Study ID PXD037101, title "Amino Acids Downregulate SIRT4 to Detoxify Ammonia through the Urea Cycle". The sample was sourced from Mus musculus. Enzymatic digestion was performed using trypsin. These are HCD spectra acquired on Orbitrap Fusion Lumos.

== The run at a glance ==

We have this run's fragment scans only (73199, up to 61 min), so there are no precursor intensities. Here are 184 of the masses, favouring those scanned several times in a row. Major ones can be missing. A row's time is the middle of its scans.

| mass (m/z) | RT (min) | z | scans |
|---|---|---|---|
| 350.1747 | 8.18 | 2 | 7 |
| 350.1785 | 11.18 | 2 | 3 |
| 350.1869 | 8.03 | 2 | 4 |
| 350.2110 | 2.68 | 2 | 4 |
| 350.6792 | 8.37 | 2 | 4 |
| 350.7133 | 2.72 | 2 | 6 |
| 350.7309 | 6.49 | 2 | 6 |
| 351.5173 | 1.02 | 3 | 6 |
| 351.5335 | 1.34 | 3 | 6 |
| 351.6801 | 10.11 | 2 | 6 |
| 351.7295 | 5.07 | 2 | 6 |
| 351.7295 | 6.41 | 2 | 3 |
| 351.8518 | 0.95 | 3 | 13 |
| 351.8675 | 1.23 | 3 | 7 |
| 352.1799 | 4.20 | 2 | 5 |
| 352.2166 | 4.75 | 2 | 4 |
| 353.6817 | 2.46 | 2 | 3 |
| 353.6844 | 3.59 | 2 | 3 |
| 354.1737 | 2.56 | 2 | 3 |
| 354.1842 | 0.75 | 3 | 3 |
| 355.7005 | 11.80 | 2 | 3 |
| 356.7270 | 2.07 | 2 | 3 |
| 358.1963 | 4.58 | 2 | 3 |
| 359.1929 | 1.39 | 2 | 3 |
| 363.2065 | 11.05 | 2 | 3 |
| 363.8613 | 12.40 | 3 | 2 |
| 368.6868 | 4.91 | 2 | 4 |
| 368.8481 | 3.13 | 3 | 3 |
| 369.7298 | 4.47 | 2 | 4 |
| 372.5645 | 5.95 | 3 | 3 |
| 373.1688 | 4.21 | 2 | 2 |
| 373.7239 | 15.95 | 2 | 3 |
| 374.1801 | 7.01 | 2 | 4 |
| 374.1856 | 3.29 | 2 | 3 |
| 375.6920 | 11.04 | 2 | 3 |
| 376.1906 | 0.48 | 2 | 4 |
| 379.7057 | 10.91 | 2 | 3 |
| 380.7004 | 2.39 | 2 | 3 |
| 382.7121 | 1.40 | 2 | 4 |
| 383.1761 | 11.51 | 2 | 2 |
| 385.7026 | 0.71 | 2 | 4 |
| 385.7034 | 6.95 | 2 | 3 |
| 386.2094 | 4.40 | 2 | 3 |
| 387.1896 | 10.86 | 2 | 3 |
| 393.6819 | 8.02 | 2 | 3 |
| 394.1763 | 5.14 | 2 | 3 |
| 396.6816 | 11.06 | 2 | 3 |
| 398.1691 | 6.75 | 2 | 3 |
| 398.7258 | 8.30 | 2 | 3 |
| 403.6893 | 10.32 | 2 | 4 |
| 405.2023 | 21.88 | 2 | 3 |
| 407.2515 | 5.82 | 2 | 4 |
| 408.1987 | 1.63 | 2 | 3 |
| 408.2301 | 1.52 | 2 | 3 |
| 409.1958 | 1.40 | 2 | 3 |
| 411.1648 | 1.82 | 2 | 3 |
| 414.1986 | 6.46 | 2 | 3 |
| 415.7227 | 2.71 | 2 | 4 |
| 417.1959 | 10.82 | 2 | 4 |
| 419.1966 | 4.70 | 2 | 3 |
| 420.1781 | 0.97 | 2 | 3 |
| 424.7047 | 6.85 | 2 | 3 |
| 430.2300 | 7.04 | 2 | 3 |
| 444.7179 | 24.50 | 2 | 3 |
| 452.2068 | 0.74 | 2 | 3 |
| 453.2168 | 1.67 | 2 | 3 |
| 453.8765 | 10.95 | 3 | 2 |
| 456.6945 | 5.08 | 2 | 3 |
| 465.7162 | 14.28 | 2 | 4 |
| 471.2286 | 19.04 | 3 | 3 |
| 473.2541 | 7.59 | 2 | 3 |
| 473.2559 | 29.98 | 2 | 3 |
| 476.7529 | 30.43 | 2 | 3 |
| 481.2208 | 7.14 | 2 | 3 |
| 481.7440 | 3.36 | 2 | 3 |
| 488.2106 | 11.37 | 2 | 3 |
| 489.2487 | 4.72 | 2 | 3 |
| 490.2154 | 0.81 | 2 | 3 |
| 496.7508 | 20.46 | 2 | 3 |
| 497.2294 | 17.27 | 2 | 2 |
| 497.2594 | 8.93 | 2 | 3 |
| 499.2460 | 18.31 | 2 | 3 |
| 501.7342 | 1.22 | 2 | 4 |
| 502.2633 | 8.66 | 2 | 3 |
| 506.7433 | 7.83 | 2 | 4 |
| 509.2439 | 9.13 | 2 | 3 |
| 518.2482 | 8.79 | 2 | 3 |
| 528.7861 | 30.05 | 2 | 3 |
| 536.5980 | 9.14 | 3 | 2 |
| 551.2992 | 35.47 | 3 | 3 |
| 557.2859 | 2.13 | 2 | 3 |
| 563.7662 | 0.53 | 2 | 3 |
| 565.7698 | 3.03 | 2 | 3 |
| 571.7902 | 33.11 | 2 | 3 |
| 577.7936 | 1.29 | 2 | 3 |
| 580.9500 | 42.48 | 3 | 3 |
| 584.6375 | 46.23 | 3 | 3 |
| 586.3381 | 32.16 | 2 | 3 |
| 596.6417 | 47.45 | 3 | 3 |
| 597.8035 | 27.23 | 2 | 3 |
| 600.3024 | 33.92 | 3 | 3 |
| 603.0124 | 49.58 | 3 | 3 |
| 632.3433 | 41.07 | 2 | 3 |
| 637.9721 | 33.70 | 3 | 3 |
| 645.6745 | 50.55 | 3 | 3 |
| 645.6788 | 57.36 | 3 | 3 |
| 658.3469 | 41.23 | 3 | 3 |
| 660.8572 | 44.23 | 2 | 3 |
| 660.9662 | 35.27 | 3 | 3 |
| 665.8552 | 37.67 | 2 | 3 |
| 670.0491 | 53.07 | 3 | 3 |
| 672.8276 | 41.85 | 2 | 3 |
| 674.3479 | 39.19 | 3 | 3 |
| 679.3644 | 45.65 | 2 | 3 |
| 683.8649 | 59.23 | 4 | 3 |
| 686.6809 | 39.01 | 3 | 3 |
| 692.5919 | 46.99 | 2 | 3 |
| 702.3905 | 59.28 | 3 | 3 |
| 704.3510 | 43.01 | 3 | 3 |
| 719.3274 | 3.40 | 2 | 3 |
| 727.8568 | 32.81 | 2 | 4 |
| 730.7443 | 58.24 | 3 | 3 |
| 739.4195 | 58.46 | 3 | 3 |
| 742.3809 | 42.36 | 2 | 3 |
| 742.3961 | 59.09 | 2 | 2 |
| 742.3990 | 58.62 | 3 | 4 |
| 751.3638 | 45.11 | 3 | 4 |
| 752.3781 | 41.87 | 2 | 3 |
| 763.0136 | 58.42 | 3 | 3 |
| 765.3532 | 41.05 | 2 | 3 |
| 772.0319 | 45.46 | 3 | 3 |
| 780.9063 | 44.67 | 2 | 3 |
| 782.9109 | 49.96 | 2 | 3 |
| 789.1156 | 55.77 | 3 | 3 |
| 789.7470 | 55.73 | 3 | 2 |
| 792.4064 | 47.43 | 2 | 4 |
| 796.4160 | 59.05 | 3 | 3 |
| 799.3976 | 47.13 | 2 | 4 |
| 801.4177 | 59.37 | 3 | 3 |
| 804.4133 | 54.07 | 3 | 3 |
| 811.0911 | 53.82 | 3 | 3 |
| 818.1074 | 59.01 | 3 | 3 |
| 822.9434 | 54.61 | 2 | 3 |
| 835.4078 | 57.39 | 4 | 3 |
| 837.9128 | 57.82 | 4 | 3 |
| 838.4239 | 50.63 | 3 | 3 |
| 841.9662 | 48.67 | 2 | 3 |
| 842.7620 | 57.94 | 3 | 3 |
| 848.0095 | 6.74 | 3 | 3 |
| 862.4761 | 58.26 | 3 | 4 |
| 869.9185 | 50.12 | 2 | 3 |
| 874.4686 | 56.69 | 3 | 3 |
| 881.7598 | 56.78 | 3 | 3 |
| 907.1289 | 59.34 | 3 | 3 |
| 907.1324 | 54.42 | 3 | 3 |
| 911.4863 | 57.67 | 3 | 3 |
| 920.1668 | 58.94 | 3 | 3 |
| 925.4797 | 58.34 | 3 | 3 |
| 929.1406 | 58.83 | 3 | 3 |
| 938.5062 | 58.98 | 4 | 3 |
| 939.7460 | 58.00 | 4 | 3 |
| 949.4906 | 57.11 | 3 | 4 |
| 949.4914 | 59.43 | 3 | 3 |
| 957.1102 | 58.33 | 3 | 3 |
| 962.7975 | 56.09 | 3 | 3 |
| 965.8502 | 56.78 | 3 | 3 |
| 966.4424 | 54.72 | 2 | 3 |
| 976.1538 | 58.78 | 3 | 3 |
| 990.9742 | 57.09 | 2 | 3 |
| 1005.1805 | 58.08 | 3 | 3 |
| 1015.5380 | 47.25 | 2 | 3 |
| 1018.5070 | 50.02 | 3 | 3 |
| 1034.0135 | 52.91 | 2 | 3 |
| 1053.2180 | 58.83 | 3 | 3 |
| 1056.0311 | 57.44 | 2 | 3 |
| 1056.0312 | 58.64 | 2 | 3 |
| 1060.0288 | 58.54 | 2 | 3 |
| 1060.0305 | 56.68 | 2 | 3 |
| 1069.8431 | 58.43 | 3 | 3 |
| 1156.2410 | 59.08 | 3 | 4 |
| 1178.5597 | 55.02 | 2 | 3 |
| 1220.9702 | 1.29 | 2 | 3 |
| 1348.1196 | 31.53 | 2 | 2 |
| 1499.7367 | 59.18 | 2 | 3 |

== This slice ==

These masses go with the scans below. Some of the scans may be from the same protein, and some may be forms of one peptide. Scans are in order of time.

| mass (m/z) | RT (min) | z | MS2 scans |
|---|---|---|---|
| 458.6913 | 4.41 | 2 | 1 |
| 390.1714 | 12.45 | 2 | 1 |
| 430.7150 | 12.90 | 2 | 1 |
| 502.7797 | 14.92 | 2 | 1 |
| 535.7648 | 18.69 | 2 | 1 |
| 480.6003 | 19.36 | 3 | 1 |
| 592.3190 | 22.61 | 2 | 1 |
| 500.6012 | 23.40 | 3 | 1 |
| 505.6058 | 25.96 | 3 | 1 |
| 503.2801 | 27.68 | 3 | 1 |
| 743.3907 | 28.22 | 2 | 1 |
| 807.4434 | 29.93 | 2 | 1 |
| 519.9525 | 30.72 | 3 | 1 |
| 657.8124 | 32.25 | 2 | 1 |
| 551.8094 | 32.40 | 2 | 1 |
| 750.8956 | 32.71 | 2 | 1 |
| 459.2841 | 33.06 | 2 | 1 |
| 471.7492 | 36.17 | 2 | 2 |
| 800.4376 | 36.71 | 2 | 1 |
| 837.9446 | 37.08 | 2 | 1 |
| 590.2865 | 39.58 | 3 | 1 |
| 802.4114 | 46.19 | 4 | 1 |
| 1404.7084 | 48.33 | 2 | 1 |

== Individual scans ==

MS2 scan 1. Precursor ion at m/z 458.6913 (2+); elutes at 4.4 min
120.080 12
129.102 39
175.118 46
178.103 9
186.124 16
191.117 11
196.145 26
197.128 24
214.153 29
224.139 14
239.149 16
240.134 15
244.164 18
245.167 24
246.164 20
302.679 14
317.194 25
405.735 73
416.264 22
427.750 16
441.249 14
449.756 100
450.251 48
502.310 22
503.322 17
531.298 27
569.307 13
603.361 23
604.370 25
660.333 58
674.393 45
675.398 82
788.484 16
Fragment ions: none made
Peptide call: not identified

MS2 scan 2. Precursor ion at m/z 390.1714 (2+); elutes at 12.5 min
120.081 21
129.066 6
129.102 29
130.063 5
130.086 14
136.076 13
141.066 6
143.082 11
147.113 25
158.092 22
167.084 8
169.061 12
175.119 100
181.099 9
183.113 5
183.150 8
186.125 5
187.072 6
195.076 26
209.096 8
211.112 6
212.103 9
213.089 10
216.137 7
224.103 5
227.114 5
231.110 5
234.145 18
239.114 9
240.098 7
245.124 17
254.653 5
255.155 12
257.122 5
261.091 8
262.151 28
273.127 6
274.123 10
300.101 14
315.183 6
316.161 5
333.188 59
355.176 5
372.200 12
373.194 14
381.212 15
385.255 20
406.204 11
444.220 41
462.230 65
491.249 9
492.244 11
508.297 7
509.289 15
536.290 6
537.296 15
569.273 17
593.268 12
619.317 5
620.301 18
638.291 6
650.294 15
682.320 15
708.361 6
Fragment ions:
y1: 175.119
y4: 462.230
y3: 333.188
y4-H2O: 444.220
y2: 262.151
y1-NH3: 158.092
y2-NH3: 245.124
y6: 650.294
b3-H2O: 300.101
y5: 593.268
b2-H2O: 169.061
int(ME): 261.091
b2: 187.072
y3-NH3: 316.161
Peptide call: EGMEASR
Est. probability: 0.99
Protein: DDB1- and CUL4-associated factor 11 (Dcaf11, Q91VU6)

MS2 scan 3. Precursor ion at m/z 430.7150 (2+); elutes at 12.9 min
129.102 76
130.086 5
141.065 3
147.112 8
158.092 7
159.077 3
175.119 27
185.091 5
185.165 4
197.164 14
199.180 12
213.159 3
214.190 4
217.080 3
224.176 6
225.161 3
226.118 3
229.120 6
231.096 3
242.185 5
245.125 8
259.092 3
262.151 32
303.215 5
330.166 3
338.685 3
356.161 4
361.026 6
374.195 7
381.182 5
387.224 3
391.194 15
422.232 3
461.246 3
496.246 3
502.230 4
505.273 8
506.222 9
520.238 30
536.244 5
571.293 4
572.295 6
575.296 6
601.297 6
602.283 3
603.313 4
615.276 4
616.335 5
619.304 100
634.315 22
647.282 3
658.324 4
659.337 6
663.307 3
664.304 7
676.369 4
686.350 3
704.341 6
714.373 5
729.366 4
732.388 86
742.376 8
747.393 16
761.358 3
Fragment ions:
y1: 175.119
y1-NH3: 158.092
y5: 575.296
b6: 615.276
a2: 159.077
y4: 461.246
Peptide call: GEVNTNAR
Est. probability: 0.75
Not ruled out: RSPEESR (confidence 0.05); anything else (confidence 0.20)
More than one peptide fits the precursor and some of the fragments.
Protein: Galectin-8 (Lgals8, Q9JL15), if the peptide is right

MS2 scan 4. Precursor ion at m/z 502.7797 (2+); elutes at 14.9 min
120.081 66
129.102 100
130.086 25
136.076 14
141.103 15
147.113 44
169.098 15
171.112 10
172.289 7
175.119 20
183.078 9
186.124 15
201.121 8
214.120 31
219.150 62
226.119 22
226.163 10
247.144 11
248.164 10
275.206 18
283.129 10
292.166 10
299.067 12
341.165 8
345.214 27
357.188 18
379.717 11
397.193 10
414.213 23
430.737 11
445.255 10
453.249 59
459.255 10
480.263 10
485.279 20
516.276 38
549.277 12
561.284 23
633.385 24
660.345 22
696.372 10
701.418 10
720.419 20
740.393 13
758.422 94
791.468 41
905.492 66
Fragment ions:
y1-H2O: 129.102
y7: 758.422
imm(F): 120.081
y8: 905.492
a2: 219.150
y8++: 453.249
y1: 147.113
y5: 516.276
y3: 345.214
y1-NH3: 130.086
int(GK[+57.0215]GN): 414.213
b6: 660.345
int(K[+57.0215]GN): 357.188
y7-H2O: 740.393
b2: 247.144
y7++: 379.717
y2: 248.164
y4: 459.255
Peptide call: VFGK[+57.0215]GNPTK
Est. probability: 0.75
Not ruled out: anything else (confidence 0.25)
Protein: Carbamoyl-phosphate synthase [ammonia], mitochondrial (Cps1, Q8C196), if the peptide is right

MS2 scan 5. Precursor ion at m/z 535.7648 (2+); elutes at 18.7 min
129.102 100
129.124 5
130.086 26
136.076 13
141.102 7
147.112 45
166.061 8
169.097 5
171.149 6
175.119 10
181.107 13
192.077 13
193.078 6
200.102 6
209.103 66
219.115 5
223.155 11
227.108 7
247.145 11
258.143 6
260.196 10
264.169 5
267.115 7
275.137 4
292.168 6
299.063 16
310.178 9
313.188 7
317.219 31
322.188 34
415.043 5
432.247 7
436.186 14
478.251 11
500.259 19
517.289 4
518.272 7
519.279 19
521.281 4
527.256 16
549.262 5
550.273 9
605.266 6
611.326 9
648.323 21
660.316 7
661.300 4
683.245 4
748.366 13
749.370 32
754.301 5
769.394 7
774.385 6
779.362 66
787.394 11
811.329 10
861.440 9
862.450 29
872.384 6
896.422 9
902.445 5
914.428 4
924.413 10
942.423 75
Fragment ions:
y1-H2O: 129.102
y8: 942.423
y7: 779.362
y1: 147.112
y3: 317.219
y1-NH3: 130.086
y6: 648.323
y5: 519.279
precursor-NH3++: 527.256
imm(Y): 136.076
b7: 811.329
b8: 924.413
y2: 260.196
a8: 896.422
y4: 432.247
b2: 292.168
b6: 754.301
a2: 264.169
b2-NH3: 275.137
Peptide call: KYMESDGIK
Est. probability: 0.99
Protein: Carbamoyl-phosphate synthase [ammonia], mitochondrial (Cps1, Q8C196)

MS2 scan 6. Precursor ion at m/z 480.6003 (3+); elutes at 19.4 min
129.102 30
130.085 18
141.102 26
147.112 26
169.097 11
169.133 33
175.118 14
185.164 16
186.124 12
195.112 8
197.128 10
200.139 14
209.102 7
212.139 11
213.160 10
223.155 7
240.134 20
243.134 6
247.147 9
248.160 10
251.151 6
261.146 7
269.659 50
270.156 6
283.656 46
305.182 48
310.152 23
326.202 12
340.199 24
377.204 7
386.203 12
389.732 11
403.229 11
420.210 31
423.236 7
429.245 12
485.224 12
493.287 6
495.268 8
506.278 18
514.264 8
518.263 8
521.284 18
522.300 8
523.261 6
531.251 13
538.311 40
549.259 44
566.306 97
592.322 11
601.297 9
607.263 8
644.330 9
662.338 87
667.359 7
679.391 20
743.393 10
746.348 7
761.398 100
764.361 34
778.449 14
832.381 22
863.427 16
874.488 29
Fragment ions:
y7: 761.398
b5: 566.306
y6: 662.338
y3: 305.182
b5++: 283.656
a5: 538.311
y4: 420.210
y1-H2O: 129.102
y8: 874.488
y1: 147.112
b6++: 340.199
int(TAH): 310.152
b6: 679.391
b2-NH3: 240.134
y1-NH3: 130.085
y9++: 506.278
int(IV-CO): 185.164
b7: 778.449
b4: 429.245
b7++: 389.732
y11++: 592.322
y2: 248.160
int(IV): 213.160
y7-H2O: 743.393
y6-H2O: 644.330
int(K[+57.0215]TAH): 495.268
int(TAHI): 423.236
int(AH): 209.102
int(HI-CO): 223.155
int(LE): 243.134
int(HI): 251.151
Peptide call: AK[+57.0215]TAHIVLEDGTK
Est. probability: 0.60
Not ruled out: [+57.0215]-AKTAHIVLEDGTK (confidence 0.15); anything else (confidence 0.25)
These differ only in where the modification sits.
Protein: Carbamoyl-phosphate synthase [ammonia], mitochondrial (Cps1, Q8C196), if the peptide is right

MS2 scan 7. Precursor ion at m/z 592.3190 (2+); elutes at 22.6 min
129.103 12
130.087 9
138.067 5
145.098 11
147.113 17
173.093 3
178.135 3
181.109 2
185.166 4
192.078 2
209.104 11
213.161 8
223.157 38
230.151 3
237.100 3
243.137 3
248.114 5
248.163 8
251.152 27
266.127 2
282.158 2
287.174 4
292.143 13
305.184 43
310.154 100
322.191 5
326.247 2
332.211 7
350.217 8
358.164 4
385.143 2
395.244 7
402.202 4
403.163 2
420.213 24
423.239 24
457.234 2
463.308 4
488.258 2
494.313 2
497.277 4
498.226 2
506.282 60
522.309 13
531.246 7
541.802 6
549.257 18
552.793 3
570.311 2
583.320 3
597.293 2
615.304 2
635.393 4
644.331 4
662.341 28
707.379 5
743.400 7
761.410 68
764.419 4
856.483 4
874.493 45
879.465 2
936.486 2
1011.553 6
Fragment ions:
b3: 310.154
y7: 761.410
y9++: 506.282
y8: 874.493
y3: 305.184
int(HI-CO): 223.157
y6: 662.341
int(HI): 251.152
y4: 420.213
b4: 423.239
y5: 549.257
y1: 147.113
b5: 522.309
b3-H2O: 292.143
y1-H2O: 129.103
int(AH): 209.104
a2: 145.098
y1-NH3: 130.087
y2: 248.163
int(IV): 213.161
a4: 395.244
y5-H2O: 531.246
y7-H2O: 743.400
y9: 1011.553
y10++: 541.802
int(AHI): 322.191
int(IV-CO): 185.166
y9-H2O++: 497.277
y8-H2O: 856.483
b6: 635.393
y3-H2O: 287.174
int(LED): 358.164
y6-H2O: 644.331
int(HIVL): 463.308
y4-H2O: 402.202
b2: 173.093
y2-H2O: 230.151
int(LE): 243.137
precursor-H2O++: 583.320
y5-H2O++: 266.127
a5: 494.313
int(IVL): 326.247
int(AH-CO): 181.109
int(VLED): 457.234
b8: 879.465
a3: 282.158
b9: 936.486
Peptide call: TAHIVLEDGTK
Est. probability: 0.99
Protein: Carbamoyl-phosphate synthase [ammonia], mitochondrial (Cps1, Q8C196)

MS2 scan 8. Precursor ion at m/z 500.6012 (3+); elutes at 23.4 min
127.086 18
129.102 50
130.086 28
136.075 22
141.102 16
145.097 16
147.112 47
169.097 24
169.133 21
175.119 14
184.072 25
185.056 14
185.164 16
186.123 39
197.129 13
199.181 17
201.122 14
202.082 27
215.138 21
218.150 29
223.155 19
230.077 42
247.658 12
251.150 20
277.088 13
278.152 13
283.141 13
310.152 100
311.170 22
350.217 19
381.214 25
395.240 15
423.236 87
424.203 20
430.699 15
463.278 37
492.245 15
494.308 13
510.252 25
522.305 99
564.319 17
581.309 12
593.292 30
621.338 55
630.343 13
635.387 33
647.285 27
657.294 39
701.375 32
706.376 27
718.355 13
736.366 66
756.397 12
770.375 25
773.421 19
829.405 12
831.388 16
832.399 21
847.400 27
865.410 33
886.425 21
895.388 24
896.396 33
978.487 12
Compared with scan 7, the neutral mass is about 316.16 Da heavier. Recurring here: scan 7's b3, b4, b5, b6 and y1. Shifted by that mass: that scan's y2 to 564.319 (y4 here), y3 to 621.338 (y5 here), y4 to 736.366 (y6 here), y5 to 865.410 (y7 here), y6 to 978.487 (y8 here).
Fragment ions:
b3: 310.152
b5: 522.305
b4: 423.236
y6: 736.366
y5: 621.338
y1-H2O: 129.102
y1: 147.112
y3: 463.278
b6: 635.387
y7: 865.410
y1-NH3: 130.086
y7-H2O: 847.400
b10-H2O++: 510.252
y5++: 311.170
int(HI): 251.150
y7-H2O++: 424.203
int(HIV): 350.217
int(HI-CO): 223.155
y4: 564.319
a2: 145.097
a4: 395.240
y6-H2O: 718.355
a5: 494.308
y2: 278.152
y8: 978.487
Peptide call: TAHIVLEDGTK[+57.0215]MK
Est. probability: 0.90
Protein: Carbamoyl-phosphate synthase [ammonia], mitochondrial (Cps1, Q8C196)

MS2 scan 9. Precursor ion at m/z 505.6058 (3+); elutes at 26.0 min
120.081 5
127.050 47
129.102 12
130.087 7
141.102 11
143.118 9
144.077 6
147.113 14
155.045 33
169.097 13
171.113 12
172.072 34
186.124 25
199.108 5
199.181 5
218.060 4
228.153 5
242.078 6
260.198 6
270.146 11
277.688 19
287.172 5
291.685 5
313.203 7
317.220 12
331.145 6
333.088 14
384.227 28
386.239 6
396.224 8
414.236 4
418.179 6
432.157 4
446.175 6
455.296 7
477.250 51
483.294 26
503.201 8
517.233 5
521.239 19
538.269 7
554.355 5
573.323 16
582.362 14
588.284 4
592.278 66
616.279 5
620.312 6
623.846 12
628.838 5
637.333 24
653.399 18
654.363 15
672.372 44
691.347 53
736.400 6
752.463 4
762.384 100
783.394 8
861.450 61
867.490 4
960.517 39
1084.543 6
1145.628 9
Fragment ions:
y7: 762.384
y5: 592.278
y8: 861.450
y6: 691.347
y4: 477.250
y12++: 672.372
y9: 960.517
b2: 172.072
b2-NH3: 155.045
int(PTK[+57.0215]): 384.227
int(PTK[+57.0215]V): 483.294
b6-NH3: 637.333
int(PTK[+57.0215]VVA): 653.399
y10++: 573.323
b6: 654.363
y1: 147.113
int(PTK[+57.0215]VV): 582.362
int(DC[+57.0215]G): 333.088
y3: 317.220
y11++: 623.846
int(VA): 171.113
y1-H2O: 129.102
y10: 1145.628
int(VA-CO): 143.118
y1-NH3: 130.087
int(K[+57.0215]VVA): 455.296
b7-NH3: 736.400
a2: 144.077
int(TK[+57.0215]V): 386.239
y2: 260.198
int(AVDC[+57.0215]): 446.175
int(C[+57.0215]GI): 331.145
int(PT): 199.108
int(TK[+57.0215]): 287.172
int(C[+57.0215]G): 218.060
int(VDC[+57.0215]G): 432.157
Peptide call: GNPTK[+57.0215]VVAVDC[+57.0215]GIK
Est. probability: 0.90
Protein: Carbamoyl-phosphate synthase [ammonia], mitochondrial (Cps1, Q8C196)

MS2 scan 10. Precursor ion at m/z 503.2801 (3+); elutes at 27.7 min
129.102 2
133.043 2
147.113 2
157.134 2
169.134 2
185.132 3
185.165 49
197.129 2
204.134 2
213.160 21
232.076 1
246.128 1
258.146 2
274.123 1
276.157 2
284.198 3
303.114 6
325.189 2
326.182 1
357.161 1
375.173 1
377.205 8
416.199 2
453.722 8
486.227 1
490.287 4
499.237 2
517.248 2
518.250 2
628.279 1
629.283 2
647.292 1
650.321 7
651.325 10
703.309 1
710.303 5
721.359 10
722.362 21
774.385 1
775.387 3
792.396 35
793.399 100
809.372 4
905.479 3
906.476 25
Fragment ions:
y7 M+1: 793.399
y7: 792.396
y8 M+1: 906.476
y6 M+1: 722.362
y6: 721.359
y5 M+1: 651.325
y3: 377.205
y5: 650.321
int(AAC[+57.0215]): 303.114
y4: 490.287
y7-H2O M+1: 775.387
y8: 905.479
int(VLA): 284.198
y1: 147.113
y2: 276.157
int(LAAC[+57.0215]): 416.199
imm(C(cam)): 133.043
y1-H2O: 129.102
y2-H2O: 258.146
y7-H2O: 774.385
int(C[+57.0215]LT-H2O): 357.161
int(C[+57.0215]LT): 375.173
Peptide call: RGMRVLAAC[+57.0215]LTEK via the M+3 peak
Est. probability: 0.99
Protein: Retinol dehydrogenase 7 (Rdh7, O88451) (or a close relative)

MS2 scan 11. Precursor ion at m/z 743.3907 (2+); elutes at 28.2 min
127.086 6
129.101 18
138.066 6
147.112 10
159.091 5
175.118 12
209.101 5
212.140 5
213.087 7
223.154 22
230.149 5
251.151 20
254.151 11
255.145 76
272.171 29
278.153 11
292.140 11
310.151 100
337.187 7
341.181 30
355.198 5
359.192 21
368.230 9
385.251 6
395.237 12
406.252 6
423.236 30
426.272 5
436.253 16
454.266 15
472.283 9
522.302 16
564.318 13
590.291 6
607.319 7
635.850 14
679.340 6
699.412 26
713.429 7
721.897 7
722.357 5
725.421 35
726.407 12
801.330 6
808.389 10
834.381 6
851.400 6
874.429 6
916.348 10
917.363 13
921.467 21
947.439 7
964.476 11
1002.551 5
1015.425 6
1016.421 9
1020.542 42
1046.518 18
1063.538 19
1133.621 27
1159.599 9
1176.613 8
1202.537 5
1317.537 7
Fragment ions: none made
Peptide call: unidentified

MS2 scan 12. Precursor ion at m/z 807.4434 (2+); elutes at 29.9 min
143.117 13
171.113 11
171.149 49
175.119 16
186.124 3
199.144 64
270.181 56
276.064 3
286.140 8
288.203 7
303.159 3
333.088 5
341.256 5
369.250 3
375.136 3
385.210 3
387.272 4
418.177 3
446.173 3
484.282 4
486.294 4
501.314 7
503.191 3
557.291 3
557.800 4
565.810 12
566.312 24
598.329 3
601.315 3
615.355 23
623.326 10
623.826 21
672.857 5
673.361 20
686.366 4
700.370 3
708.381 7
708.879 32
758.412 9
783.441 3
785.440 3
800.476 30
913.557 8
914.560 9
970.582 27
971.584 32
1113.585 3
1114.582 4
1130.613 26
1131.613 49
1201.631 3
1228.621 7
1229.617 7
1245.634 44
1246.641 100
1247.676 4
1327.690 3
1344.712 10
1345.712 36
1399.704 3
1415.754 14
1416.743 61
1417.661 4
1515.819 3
Fragment ions:
b2: 199.144
b3: 270.181
a2: 171.149
y10: 1245.634
y8 M+1: 971.584
y6: 800.476
y8: 970.582
y9: 1130.613
y5: 615.355
y1: 175.119
y12: 1415.754
int(VA-CO): 143.117
y9++: 565.810
int(VA): 171.113
y11: 1344.712
y10++: 623.326
y7 M+1: 914.560
y7: 913.557
int(AVD): 286.140
y2: 288.203
y4: 501.314
y10-NH3 M+1: 1229.617
y10-NH3: 1228.621
y12++: 708.381
int(DC[+57.0215]G): 333.088
y11++: 672.857
a4: 341.256
y3: 387.272
b10 M+1: 1114.582
b5: 484.282
int(AVDC[+57.0215]): 446.173
int(VAVD): 385.210
int(DC[+57.0215]): 276.064
y11-NH3: 1327.690
y6-NH3: 783.441
b10: 1113.585
b10++: 557.291
y5-NH3: 598.329
b4: 369.250
int(VDC[+57.0215]): 375.136
Peptide call: VVAVDC[+57.0215]GIK[+57.0215]NNVIR
Est. probability: 0.90
Protein: Carbamoyl-phosphate synthase [ammonia], mitochondrial (Cps1, Q8C196)

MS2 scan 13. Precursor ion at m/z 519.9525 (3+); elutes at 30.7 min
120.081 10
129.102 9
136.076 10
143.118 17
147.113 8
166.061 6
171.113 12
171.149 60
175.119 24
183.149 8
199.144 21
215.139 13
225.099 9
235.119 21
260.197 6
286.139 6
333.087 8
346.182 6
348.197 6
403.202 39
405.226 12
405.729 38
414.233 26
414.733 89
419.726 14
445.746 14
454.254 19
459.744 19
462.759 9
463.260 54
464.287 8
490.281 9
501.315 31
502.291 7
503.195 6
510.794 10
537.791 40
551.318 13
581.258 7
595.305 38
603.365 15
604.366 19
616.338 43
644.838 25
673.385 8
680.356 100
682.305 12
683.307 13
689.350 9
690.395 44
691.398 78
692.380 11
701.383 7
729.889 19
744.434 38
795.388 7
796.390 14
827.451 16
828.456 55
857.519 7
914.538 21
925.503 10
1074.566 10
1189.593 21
Against scan 12, this peptide measures about 56.04 Da lighter. Recurring here: scan 12's b2, y1 and y4. Moved by the same mass, divided by the ion's charge: that scan's y6 to 744.434, y7 to 857.519, y8 to 914.538, y9 to 1074.566, y9++ to 537.791.
Fragment ions:
y12++: 680.356
a2: 171.149
y5: 616.338
y9++: 537.791
y10++: 595.305
y6: 744.434
y4: 501.315
int(GIKN[+0.9840]): 414.233
y11++: 644.838
y1: 175.119
y10: 1189.593
y8: 914.538
b2: 199.144
y13++: 729.889
b8-H2O: 796.390
b7-H2O: 683.307
y9: 1074.566
b9-H2O++: 462.759
int(DC[+57.0215]G): 333.087
y7: 857.519
int(AVD): 286.139
Peptide call: VVAVDC[+57.0215]GIKN[+0.9840]NVIR
Est. probability: 0.90
Not ruled out: VVAVDC[+57.0215]GIKNN[+0.9840]VIR (confidence 0.05)
These differ only in where the modification sits.
Protein: Carbamoyl-phosphate synthase [ammonia], mitochondrial (Cps1, Q8C196)

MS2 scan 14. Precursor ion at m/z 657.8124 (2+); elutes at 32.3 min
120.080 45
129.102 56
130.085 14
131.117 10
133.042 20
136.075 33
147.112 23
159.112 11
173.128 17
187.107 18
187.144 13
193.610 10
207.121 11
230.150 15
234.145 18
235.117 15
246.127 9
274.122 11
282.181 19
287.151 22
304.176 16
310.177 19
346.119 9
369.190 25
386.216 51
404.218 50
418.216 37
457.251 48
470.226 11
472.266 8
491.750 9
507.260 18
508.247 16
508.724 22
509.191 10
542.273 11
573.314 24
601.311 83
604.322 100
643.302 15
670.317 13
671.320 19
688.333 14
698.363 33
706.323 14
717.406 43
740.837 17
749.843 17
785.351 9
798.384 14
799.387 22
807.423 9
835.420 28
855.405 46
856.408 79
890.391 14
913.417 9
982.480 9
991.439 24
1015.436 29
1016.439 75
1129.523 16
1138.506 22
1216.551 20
Fragment ions:
y1-H2O: 129.102
y8: 855.405
imm(Y): 136.075
y9: 1015.436
y1: 147.112
imm(C(cam)): 133.042
b3-H2O: 282.181
b2: 187.107
y2: 234.145
y4: 507.260
y7: 798.384
y1-NH3: 130.085
y5: 670.317
a2: 159.112
Peptide call: VSLC[+57.0215]GGAYC[+57.0215]ISK
Est. probability: 0.99
Protein: a variant or close relative of Retinol dehydrogenase 7 (Rdh7, O88451)
Likely interfering peptide: FRPAEPHFTSDGSSFYK [z=3] - b2 304.176, y2 310.177, b4 472.266, b5 601.311, y6 688.333, b6 698.363, b7 835.420, y8 890.391, y9 991.439, y10 1138.506

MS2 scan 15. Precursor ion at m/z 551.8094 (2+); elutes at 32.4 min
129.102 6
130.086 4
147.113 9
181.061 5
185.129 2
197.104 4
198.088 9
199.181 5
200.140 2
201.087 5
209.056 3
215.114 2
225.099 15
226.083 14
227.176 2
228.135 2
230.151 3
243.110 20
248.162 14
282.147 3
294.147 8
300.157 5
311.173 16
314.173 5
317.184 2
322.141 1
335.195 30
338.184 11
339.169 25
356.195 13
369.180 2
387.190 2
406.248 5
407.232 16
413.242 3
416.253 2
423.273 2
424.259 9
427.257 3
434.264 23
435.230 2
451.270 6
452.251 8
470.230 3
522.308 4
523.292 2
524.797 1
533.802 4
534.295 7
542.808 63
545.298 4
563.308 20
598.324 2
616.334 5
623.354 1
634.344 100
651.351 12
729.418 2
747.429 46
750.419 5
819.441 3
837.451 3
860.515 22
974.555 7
Fragment ions:
y6: 634.344
precursor-H2O++: 542.808
y7: 747.429
y3: 335.195
b3-NH3: 339.169
y4: 434.264
y8: 860.515
b2: 243.110
y5: 563.308
b2-H2O: 225.099
b2-NH3: 226.083
y2: 248.162
b3: 356.195
b6-H2O: 651.351
b3-H2O: 338.184
y1: 147.113
b4-NH3: 452.251
y9: 974.555
b4-H2O: 451.270
y1-H2O: 129.102
int(AEV): 300.157
b7-H2O: 750.419
int(IAE): 314.173
int(AE): 201.087
int(LI-CO): 199.181
y6-H2O: 616.334
b5-H2O: 522.308
y5-H2O: 545.298
y1-NH3: 130.086
y2-H2O: 230.151
b8-H2O: 837.451
int(AEV-H2O): 282.147
int(IAEV): 413.242
int(LIAE): 427.257
b5-NH3: 523.292
y3-H2O: 317.184
int(IA): 185.129
int(AEVS): 387.190
y7-H2O: 729.418
int(NL-CO): 200.140
a2: 215.114
int(LI): 227.176
y4-H2O: 416.253
int(NL): 228.135
Peptide call: QNLIAEVSTK
Est. probability: 0.99
Protein: Carbamoyl-phosphate synthase [ammonia], mitochondrial (Cps1, Q8C196)

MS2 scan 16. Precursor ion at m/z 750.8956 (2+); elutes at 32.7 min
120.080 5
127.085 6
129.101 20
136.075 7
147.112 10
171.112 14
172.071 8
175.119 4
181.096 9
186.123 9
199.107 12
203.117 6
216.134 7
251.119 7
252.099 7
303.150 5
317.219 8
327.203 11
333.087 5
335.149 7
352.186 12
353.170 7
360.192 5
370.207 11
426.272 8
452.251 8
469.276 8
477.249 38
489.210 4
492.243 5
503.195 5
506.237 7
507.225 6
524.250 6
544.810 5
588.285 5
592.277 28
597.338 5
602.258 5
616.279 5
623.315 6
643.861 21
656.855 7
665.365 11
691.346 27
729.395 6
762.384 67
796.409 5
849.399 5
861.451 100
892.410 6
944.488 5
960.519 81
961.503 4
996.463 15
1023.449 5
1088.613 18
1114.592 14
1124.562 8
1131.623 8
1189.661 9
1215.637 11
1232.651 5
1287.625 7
Fragment ions: none made
Peptide call: no reliable match

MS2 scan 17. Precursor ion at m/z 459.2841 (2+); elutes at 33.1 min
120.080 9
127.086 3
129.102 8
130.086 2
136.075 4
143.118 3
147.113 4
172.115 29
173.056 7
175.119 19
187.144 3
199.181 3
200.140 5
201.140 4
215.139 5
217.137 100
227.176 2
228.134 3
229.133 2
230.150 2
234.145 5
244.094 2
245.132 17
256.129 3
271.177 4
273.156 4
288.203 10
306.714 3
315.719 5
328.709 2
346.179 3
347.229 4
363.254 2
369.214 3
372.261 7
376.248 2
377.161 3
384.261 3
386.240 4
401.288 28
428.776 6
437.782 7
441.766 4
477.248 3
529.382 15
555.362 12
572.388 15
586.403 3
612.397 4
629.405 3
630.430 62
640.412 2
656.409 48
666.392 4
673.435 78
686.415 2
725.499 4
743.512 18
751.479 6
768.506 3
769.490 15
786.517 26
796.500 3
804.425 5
Fragment ions:
a2: 217.137
y5: 673.435
y5-NH3: 656.409
y3: 401.288
y6: 786.517
y1: 175.119
b2: 245.132
y6-NH3: 769.490
y4: 572.388
y4-NH3: 555.362
y2: 288.203
int(LT): 215.139
y2-NH3: 271.177
int(LTK[+43.0058]): 386.240
int(TK[+43.0058]): 273.156
int(LT-CO): 187.144
int(II-CO): 199.181
y6-H2O: 768.506
b3: 346.179
y3-NH3: 384.261
int(II): 227.176
y5-NH3++: 328.709
Peptide call: MLTK[+43.0058]IIR
Est. probability: 0.90
Protein: Carbamoyl-phosphate synthase [ammonia], mitochondrial (Cps1, Q8C196)

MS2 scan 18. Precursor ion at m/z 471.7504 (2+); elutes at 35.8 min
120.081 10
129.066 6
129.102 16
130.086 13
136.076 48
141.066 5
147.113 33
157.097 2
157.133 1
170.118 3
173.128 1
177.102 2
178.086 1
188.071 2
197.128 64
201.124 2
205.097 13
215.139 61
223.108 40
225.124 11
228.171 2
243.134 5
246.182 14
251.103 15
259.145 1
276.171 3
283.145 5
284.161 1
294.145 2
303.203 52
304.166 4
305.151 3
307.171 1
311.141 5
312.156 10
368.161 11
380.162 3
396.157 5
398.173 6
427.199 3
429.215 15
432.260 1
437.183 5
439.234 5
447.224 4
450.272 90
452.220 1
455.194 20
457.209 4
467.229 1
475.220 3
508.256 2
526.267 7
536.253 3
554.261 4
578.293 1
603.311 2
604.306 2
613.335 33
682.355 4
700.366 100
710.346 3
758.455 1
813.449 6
Fragment ions:
y6: 700.366
y4: 450.272
a2: 215.139
y3: 303.203
imm(Y): 136.076
int(SY-CO): 223.108
y1: 147.113
y5: 613.335
int(SYFG): 455.194
y1-H2O: 129.102
int(SY): 251.103
y2: 246.182
y1-NH3: 130.086
int(FG): 205.097
b2-H2O: 225.124
int(YFG): 368.161
imm(F): 120.081
b3-H2O: 312.156
int(SYF): 398.173
y7: 813.449
int(YF): 311.141
int(YF-CO): 283.145
b2: 243.134
y6-H2O: 682.355
int(FGV): 304.166
int(SYF-H2O): 380.162
b4-H2O: 475.220
int(FG-CO): 177.102
y2-H2O: 228.171
int(IS): 201.124
int(GV): 157.097
int(YFGV): 467.229
int(IS-CO): 173.128
y4-H2O: 432.260
y5++: 307.171
Peptide call: EISYFGVK
Est. probability: 0.50
Not ruled out: ELSYFGVK (confidence 0.50)
Mass alone cannot separate the I and L versions.
Protein: Retinol dehydrogenase 7 (Rdh7, O88451) (or a close relative)

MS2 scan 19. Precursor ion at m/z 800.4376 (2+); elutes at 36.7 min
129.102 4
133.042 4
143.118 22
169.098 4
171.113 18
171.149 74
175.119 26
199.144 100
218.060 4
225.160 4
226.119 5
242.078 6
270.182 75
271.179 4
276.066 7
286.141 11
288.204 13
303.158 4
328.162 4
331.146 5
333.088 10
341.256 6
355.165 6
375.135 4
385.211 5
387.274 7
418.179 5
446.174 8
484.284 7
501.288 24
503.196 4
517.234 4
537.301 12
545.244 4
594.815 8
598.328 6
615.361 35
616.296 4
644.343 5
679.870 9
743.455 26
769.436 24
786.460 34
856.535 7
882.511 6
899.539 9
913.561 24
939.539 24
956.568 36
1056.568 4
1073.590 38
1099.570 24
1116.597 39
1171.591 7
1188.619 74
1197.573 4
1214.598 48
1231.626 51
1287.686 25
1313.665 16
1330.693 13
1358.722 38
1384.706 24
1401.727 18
Fragment ions: none made
Peptide call: unknown

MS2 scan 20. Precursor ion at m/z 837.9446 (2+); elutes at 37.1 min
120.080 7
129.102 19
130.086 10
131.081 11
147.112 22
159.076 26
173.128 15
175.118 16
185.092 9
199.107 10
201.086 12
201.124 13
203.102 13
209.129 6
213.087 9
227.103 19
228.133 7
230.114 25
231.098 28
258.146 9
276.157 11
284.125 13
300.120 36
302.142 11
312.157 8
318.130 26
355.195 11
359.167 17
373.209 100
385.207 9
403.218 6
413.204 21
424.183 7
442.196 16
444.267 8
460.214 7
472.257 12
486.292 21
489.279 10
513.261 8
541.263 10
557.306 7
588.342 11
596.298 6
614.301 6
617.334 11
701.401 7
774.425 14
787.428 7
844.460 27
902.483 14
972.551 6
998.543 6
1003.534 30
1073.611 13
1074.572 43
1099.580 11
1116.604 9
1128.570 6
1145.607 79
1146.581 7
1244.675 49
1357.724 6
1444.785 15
Fragment ions:
y9: 1145.607
y10: 1244.675
y8: 1074.572
b3-H2O: 300.120
y7: 1003.534
b2: 231.098
b3: 318.130
int(TQ): 230.114
b4-H2O: 413.204
y1: 175.118
int(SI-CO): 173.128
y12: 1444.785
y5: 774.425
y6: 902.483
a2: 203.102
int(SI): 201.124
y3-NH3: 472.257
y4: 588.342
y3: 489.279
b2-H2O: 213.087
y13++: 787.428
y9-NH3: 1128.570
Peptide call: TESIVAATQWVK[+57.0215]ER
Est. probability: 0.70
Not ruled out: anything else (confidence 0.30)
Protein: Retinol dehydrogenase 7 (Rdh7, O88451) (or a close relative), if the peptide is right

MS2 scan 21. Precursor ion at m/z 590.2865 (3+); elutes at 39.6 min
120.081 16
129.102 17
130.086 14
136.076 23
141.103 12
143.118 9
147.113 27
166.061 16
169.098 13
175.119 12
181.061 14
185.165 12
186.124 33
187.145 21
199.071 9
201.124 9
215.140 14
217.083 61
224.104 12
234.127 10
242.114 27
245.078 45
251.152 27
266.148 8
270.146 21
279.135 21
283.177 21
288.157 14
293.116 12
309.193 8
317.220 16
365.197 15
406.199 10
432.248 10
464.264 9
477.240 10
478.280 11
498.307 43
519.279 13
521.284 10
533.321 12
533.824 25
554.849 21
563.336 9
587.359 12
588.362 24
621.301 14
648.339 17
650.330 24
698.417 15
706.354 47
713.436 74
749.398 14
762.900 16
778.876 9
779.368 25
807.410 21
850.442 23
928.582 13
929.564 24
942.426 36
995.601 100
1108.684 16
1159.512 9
Against scan 5, the neutral mass is about 698.32 Da heavier. The peaks in common include that scan's y1, y3, y4, y5, y7 and y8.
Fragment ions:
a2: 217.083
y12++: 706.354
b2: 245.078
y8: 942.426
y1: 147.113
y7: 779.368
imm(Y): 136.076
y1-H2O: 129.102
y3: 317.220
y13++: 762.900
y10++: 621.301
y1-NH3: 130.086
y5: 519.279
y4: 432.248
Peptide call: DELGLNK[+57.0215]YMESDGIK
Est. probability: 0.70
Not ruled out: anything else (confidence 0.30)
Protein: Carbamoyl-phosphate synthase [ammonia], mitochondrial (Cps1, Q8C196), if the peptide is right

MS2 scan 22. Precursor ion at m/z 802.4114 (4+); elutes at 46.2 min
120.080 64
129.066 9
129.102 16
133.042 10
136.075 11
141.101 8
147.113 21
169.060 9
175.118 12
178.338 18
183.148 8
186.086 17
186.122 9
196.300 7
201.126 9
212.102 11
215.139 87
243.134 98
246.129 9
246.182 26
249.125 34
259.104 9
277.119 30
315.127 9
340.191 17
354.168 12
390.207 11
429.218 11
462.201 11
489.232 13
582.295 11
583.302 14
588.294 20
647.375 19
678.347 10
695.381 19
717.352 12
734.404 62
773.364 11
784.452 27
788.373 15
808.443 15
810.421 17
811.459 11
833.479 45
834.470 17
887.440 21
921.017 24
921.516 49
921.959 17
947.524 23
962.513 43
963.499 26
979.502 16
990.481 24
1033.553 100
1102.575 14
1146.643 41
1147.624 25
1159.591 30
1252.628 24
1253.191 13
Fragment ions:
y9: 1033.553
b2: 243.134
a2: 215.139
imm(F): 120.080
y6: 734.404
y16++ M+1: 921.516
y7: 833.479
y8: 962.513
y10: 1146.643
int(EF-CO): 249.125
int(EF): 277.119
y2: 246.182
y16++: 921.017
y1: 147.113
int(PNKQNL): 695.381
y5: 647.375
int(GQ): 186.086
y1-H2O: 129.102
int(STK[+57.0215]D): 489.232
int(PN): 212.102
int(FEGQ): 462.201
b3: 390.207
Peptide call: IEFEGQSVDFVDPNKQNLIAEVSTK[+57.0215]DVK
Est. probability: 0.40
Not ruled out: anything else (confidence 0.60)
Protein: Carbamoyl-phosphate synthase [ammonia], mitochondrial (Cps1, Q8C196), if the peptide is right

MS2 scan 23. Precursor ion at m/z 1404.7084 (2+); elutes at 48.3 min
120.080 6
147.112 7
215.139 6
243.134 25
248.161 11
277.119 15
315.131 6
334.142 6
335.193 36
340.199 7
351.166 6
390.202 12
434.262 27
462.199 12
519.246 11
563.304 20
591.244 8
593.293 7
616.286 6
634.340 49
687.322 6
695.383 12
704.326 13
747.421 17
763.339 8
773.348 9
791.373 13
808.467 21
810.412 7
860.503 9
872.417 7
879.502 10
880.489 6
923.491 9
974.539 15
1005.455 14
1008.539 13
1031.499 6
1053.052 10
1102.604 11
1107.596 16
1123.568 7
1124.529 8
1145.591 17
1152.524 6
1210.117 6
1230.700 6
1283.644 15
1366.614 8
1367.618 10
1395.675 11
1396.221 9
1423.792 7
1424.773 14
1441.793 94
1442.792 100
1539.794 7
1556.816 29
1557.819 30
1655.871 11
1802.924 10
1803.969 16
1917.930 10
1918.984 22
Against scan 15, this peptide measures about 1705.80 Da heavier. Recurring here: scan 15's y2, y3, y4, y5, y6, y7, y8 and y9.
Fragment ions:
y13: 1442.792
y6: 634.340
y3: 335.193
y14: 1557.819
y4: 434.262
b2: 243.134
y17: 1918.984
y5: 563.304
y7: 747.421
y21++: 1145.591
y16: 1803.969
y23++: 1283.644
int(EF): 277.119
y9: 974.539
y13-H2O: 1424.773
b9: 1005.455
b6: 704.326
int(FEGQ): 462.199
b3: 390.202
y2: 248.161
y10: 1102.604
b4: 519.246
precursor-H2O++: 1395.675
b12 M+1: 1367.618
y19++: 1053.052
b7-H2O: 773.348
y8: 860.503
b12: 1366.614
a10: 1124.529
y1: 147.112
b8-H2O: 872.417
y14-H2O: 1539.794
b20++: 1123.568
int(FEG): 334.142
int(EGQ): 315.131
y11: 1230.700
a2: 215.139
b18++: 1031.499
y22++: 1210.117
imm(F): 120.080
b10: 1152.524
Peptide call: IEFEGQSVDFVDPN[+0.9840]KQNLIAEVSTK
Est. probability: 0.80
Not ruled out: anything else (confidence 0.20)
Protein: Carbamoyl-phosphate synthase [ammonia], mitochondrial (Cps1, Q8C196), if the peptide is right

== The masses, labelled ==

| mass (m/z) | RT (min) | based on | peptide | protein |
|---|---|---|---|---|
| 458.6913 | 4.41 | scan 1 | unlabelled | - |
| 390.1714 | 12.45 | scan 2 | EGMEASR | Dcaf11 |
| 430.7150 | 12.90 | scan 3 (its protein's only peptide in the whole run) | GEVNTNAR (uncertain) | Lgals8, if the peptide is right (rests on one peptide) |
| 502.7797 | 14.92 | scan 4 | VFGK[+57.0215]GNPTK (uncertain) | Cps1, if the peptide is right |
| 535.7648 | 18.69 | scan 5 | KYMESDGIK | Cps1 |
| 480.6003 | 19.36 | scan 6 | AK[+57.0215]TAHIVLEDGTK (uncertain) | Cps1, if the peptide is right |
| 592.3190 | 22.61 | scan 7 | TAHIVLEDGTK | Cps1 |
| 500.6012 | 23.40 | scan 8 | TAHIVLEDGTK[+57.0215]MK | Cps1 |
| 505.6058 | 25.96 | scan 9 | GNPTK[+57.0215]VVAVDC[+57.0215]GIK | Cps1 |
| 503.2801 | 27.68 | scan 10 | RGMRVLAAC[+57.0215]LTEK via the M+3 peak | Rdh7 (or a close relative) |
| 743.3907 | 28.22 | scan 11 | unlabelled | - |
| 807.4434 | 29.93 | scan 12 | VVAVDC[+57.0215]GIK[+57.0215]NNVIR | Cps1 |
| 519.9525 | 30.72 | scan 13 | VVAVDC[+57.0215]GIKN[+0.9840]NVIR (site uncertain) | Cps1 |
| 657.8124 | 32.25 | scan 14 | VSLC[+57.0215]GGAYC[+57.0215]ISK | a variant or close relative of Rdh7 |
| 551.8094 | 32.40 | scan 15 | QNLIAEVSTK | Cps1 |
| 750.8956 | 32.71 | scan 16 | unlabelled | - |
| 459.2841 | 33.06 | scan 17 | MLTK[+43.0058]IIR | Cps1 |
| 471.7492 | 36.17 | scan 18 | EISYFGVK (I or L uncertain) | Rdh7 (or a close relative) |
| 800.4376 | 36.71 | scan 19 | unlabelled | - |
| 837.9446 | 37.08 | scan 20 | TESIVAATQWVK[+57.0215]ER (uncertain) | Rdh7 (or a close relative), if the peptide is right |
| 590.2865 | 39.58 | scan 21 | DELGLNK[+57.0215]YMESDGIK (uncertain) | Cps1, if the peptide is right |
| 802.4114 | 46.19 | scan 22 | IEFEGQSVDFVDPNKQNLIAEVSTK[+57.0215]DVK (only a guess) | Cps1, if the peptide is right |
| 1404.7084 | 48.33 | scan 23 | IEFEGQSVDFVDPN[+0.9840]KQNLIAEVSTK (uncertain) | Cps1, if the peptide is right |

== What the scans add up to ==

- Scans 5, 7, 8, 9, 12, 13, 15 and 17: 7 peptides of Carbamoyl-phosphate synthase [ammonia], mitochondrial (Cps1, Q8C196). These scans cover residues 45-57, 119-127, 168-174, 198-207 and 215-233 of its 1500 residues. Scans 4, 6, 21, 22 and 23 may belong here too.
- Scans 10, 14 and 18: 3 peptides of Retinol dehydrogenase 7 (Rdh7, O88451) or of its close relatives. Scan 20 may belong here too.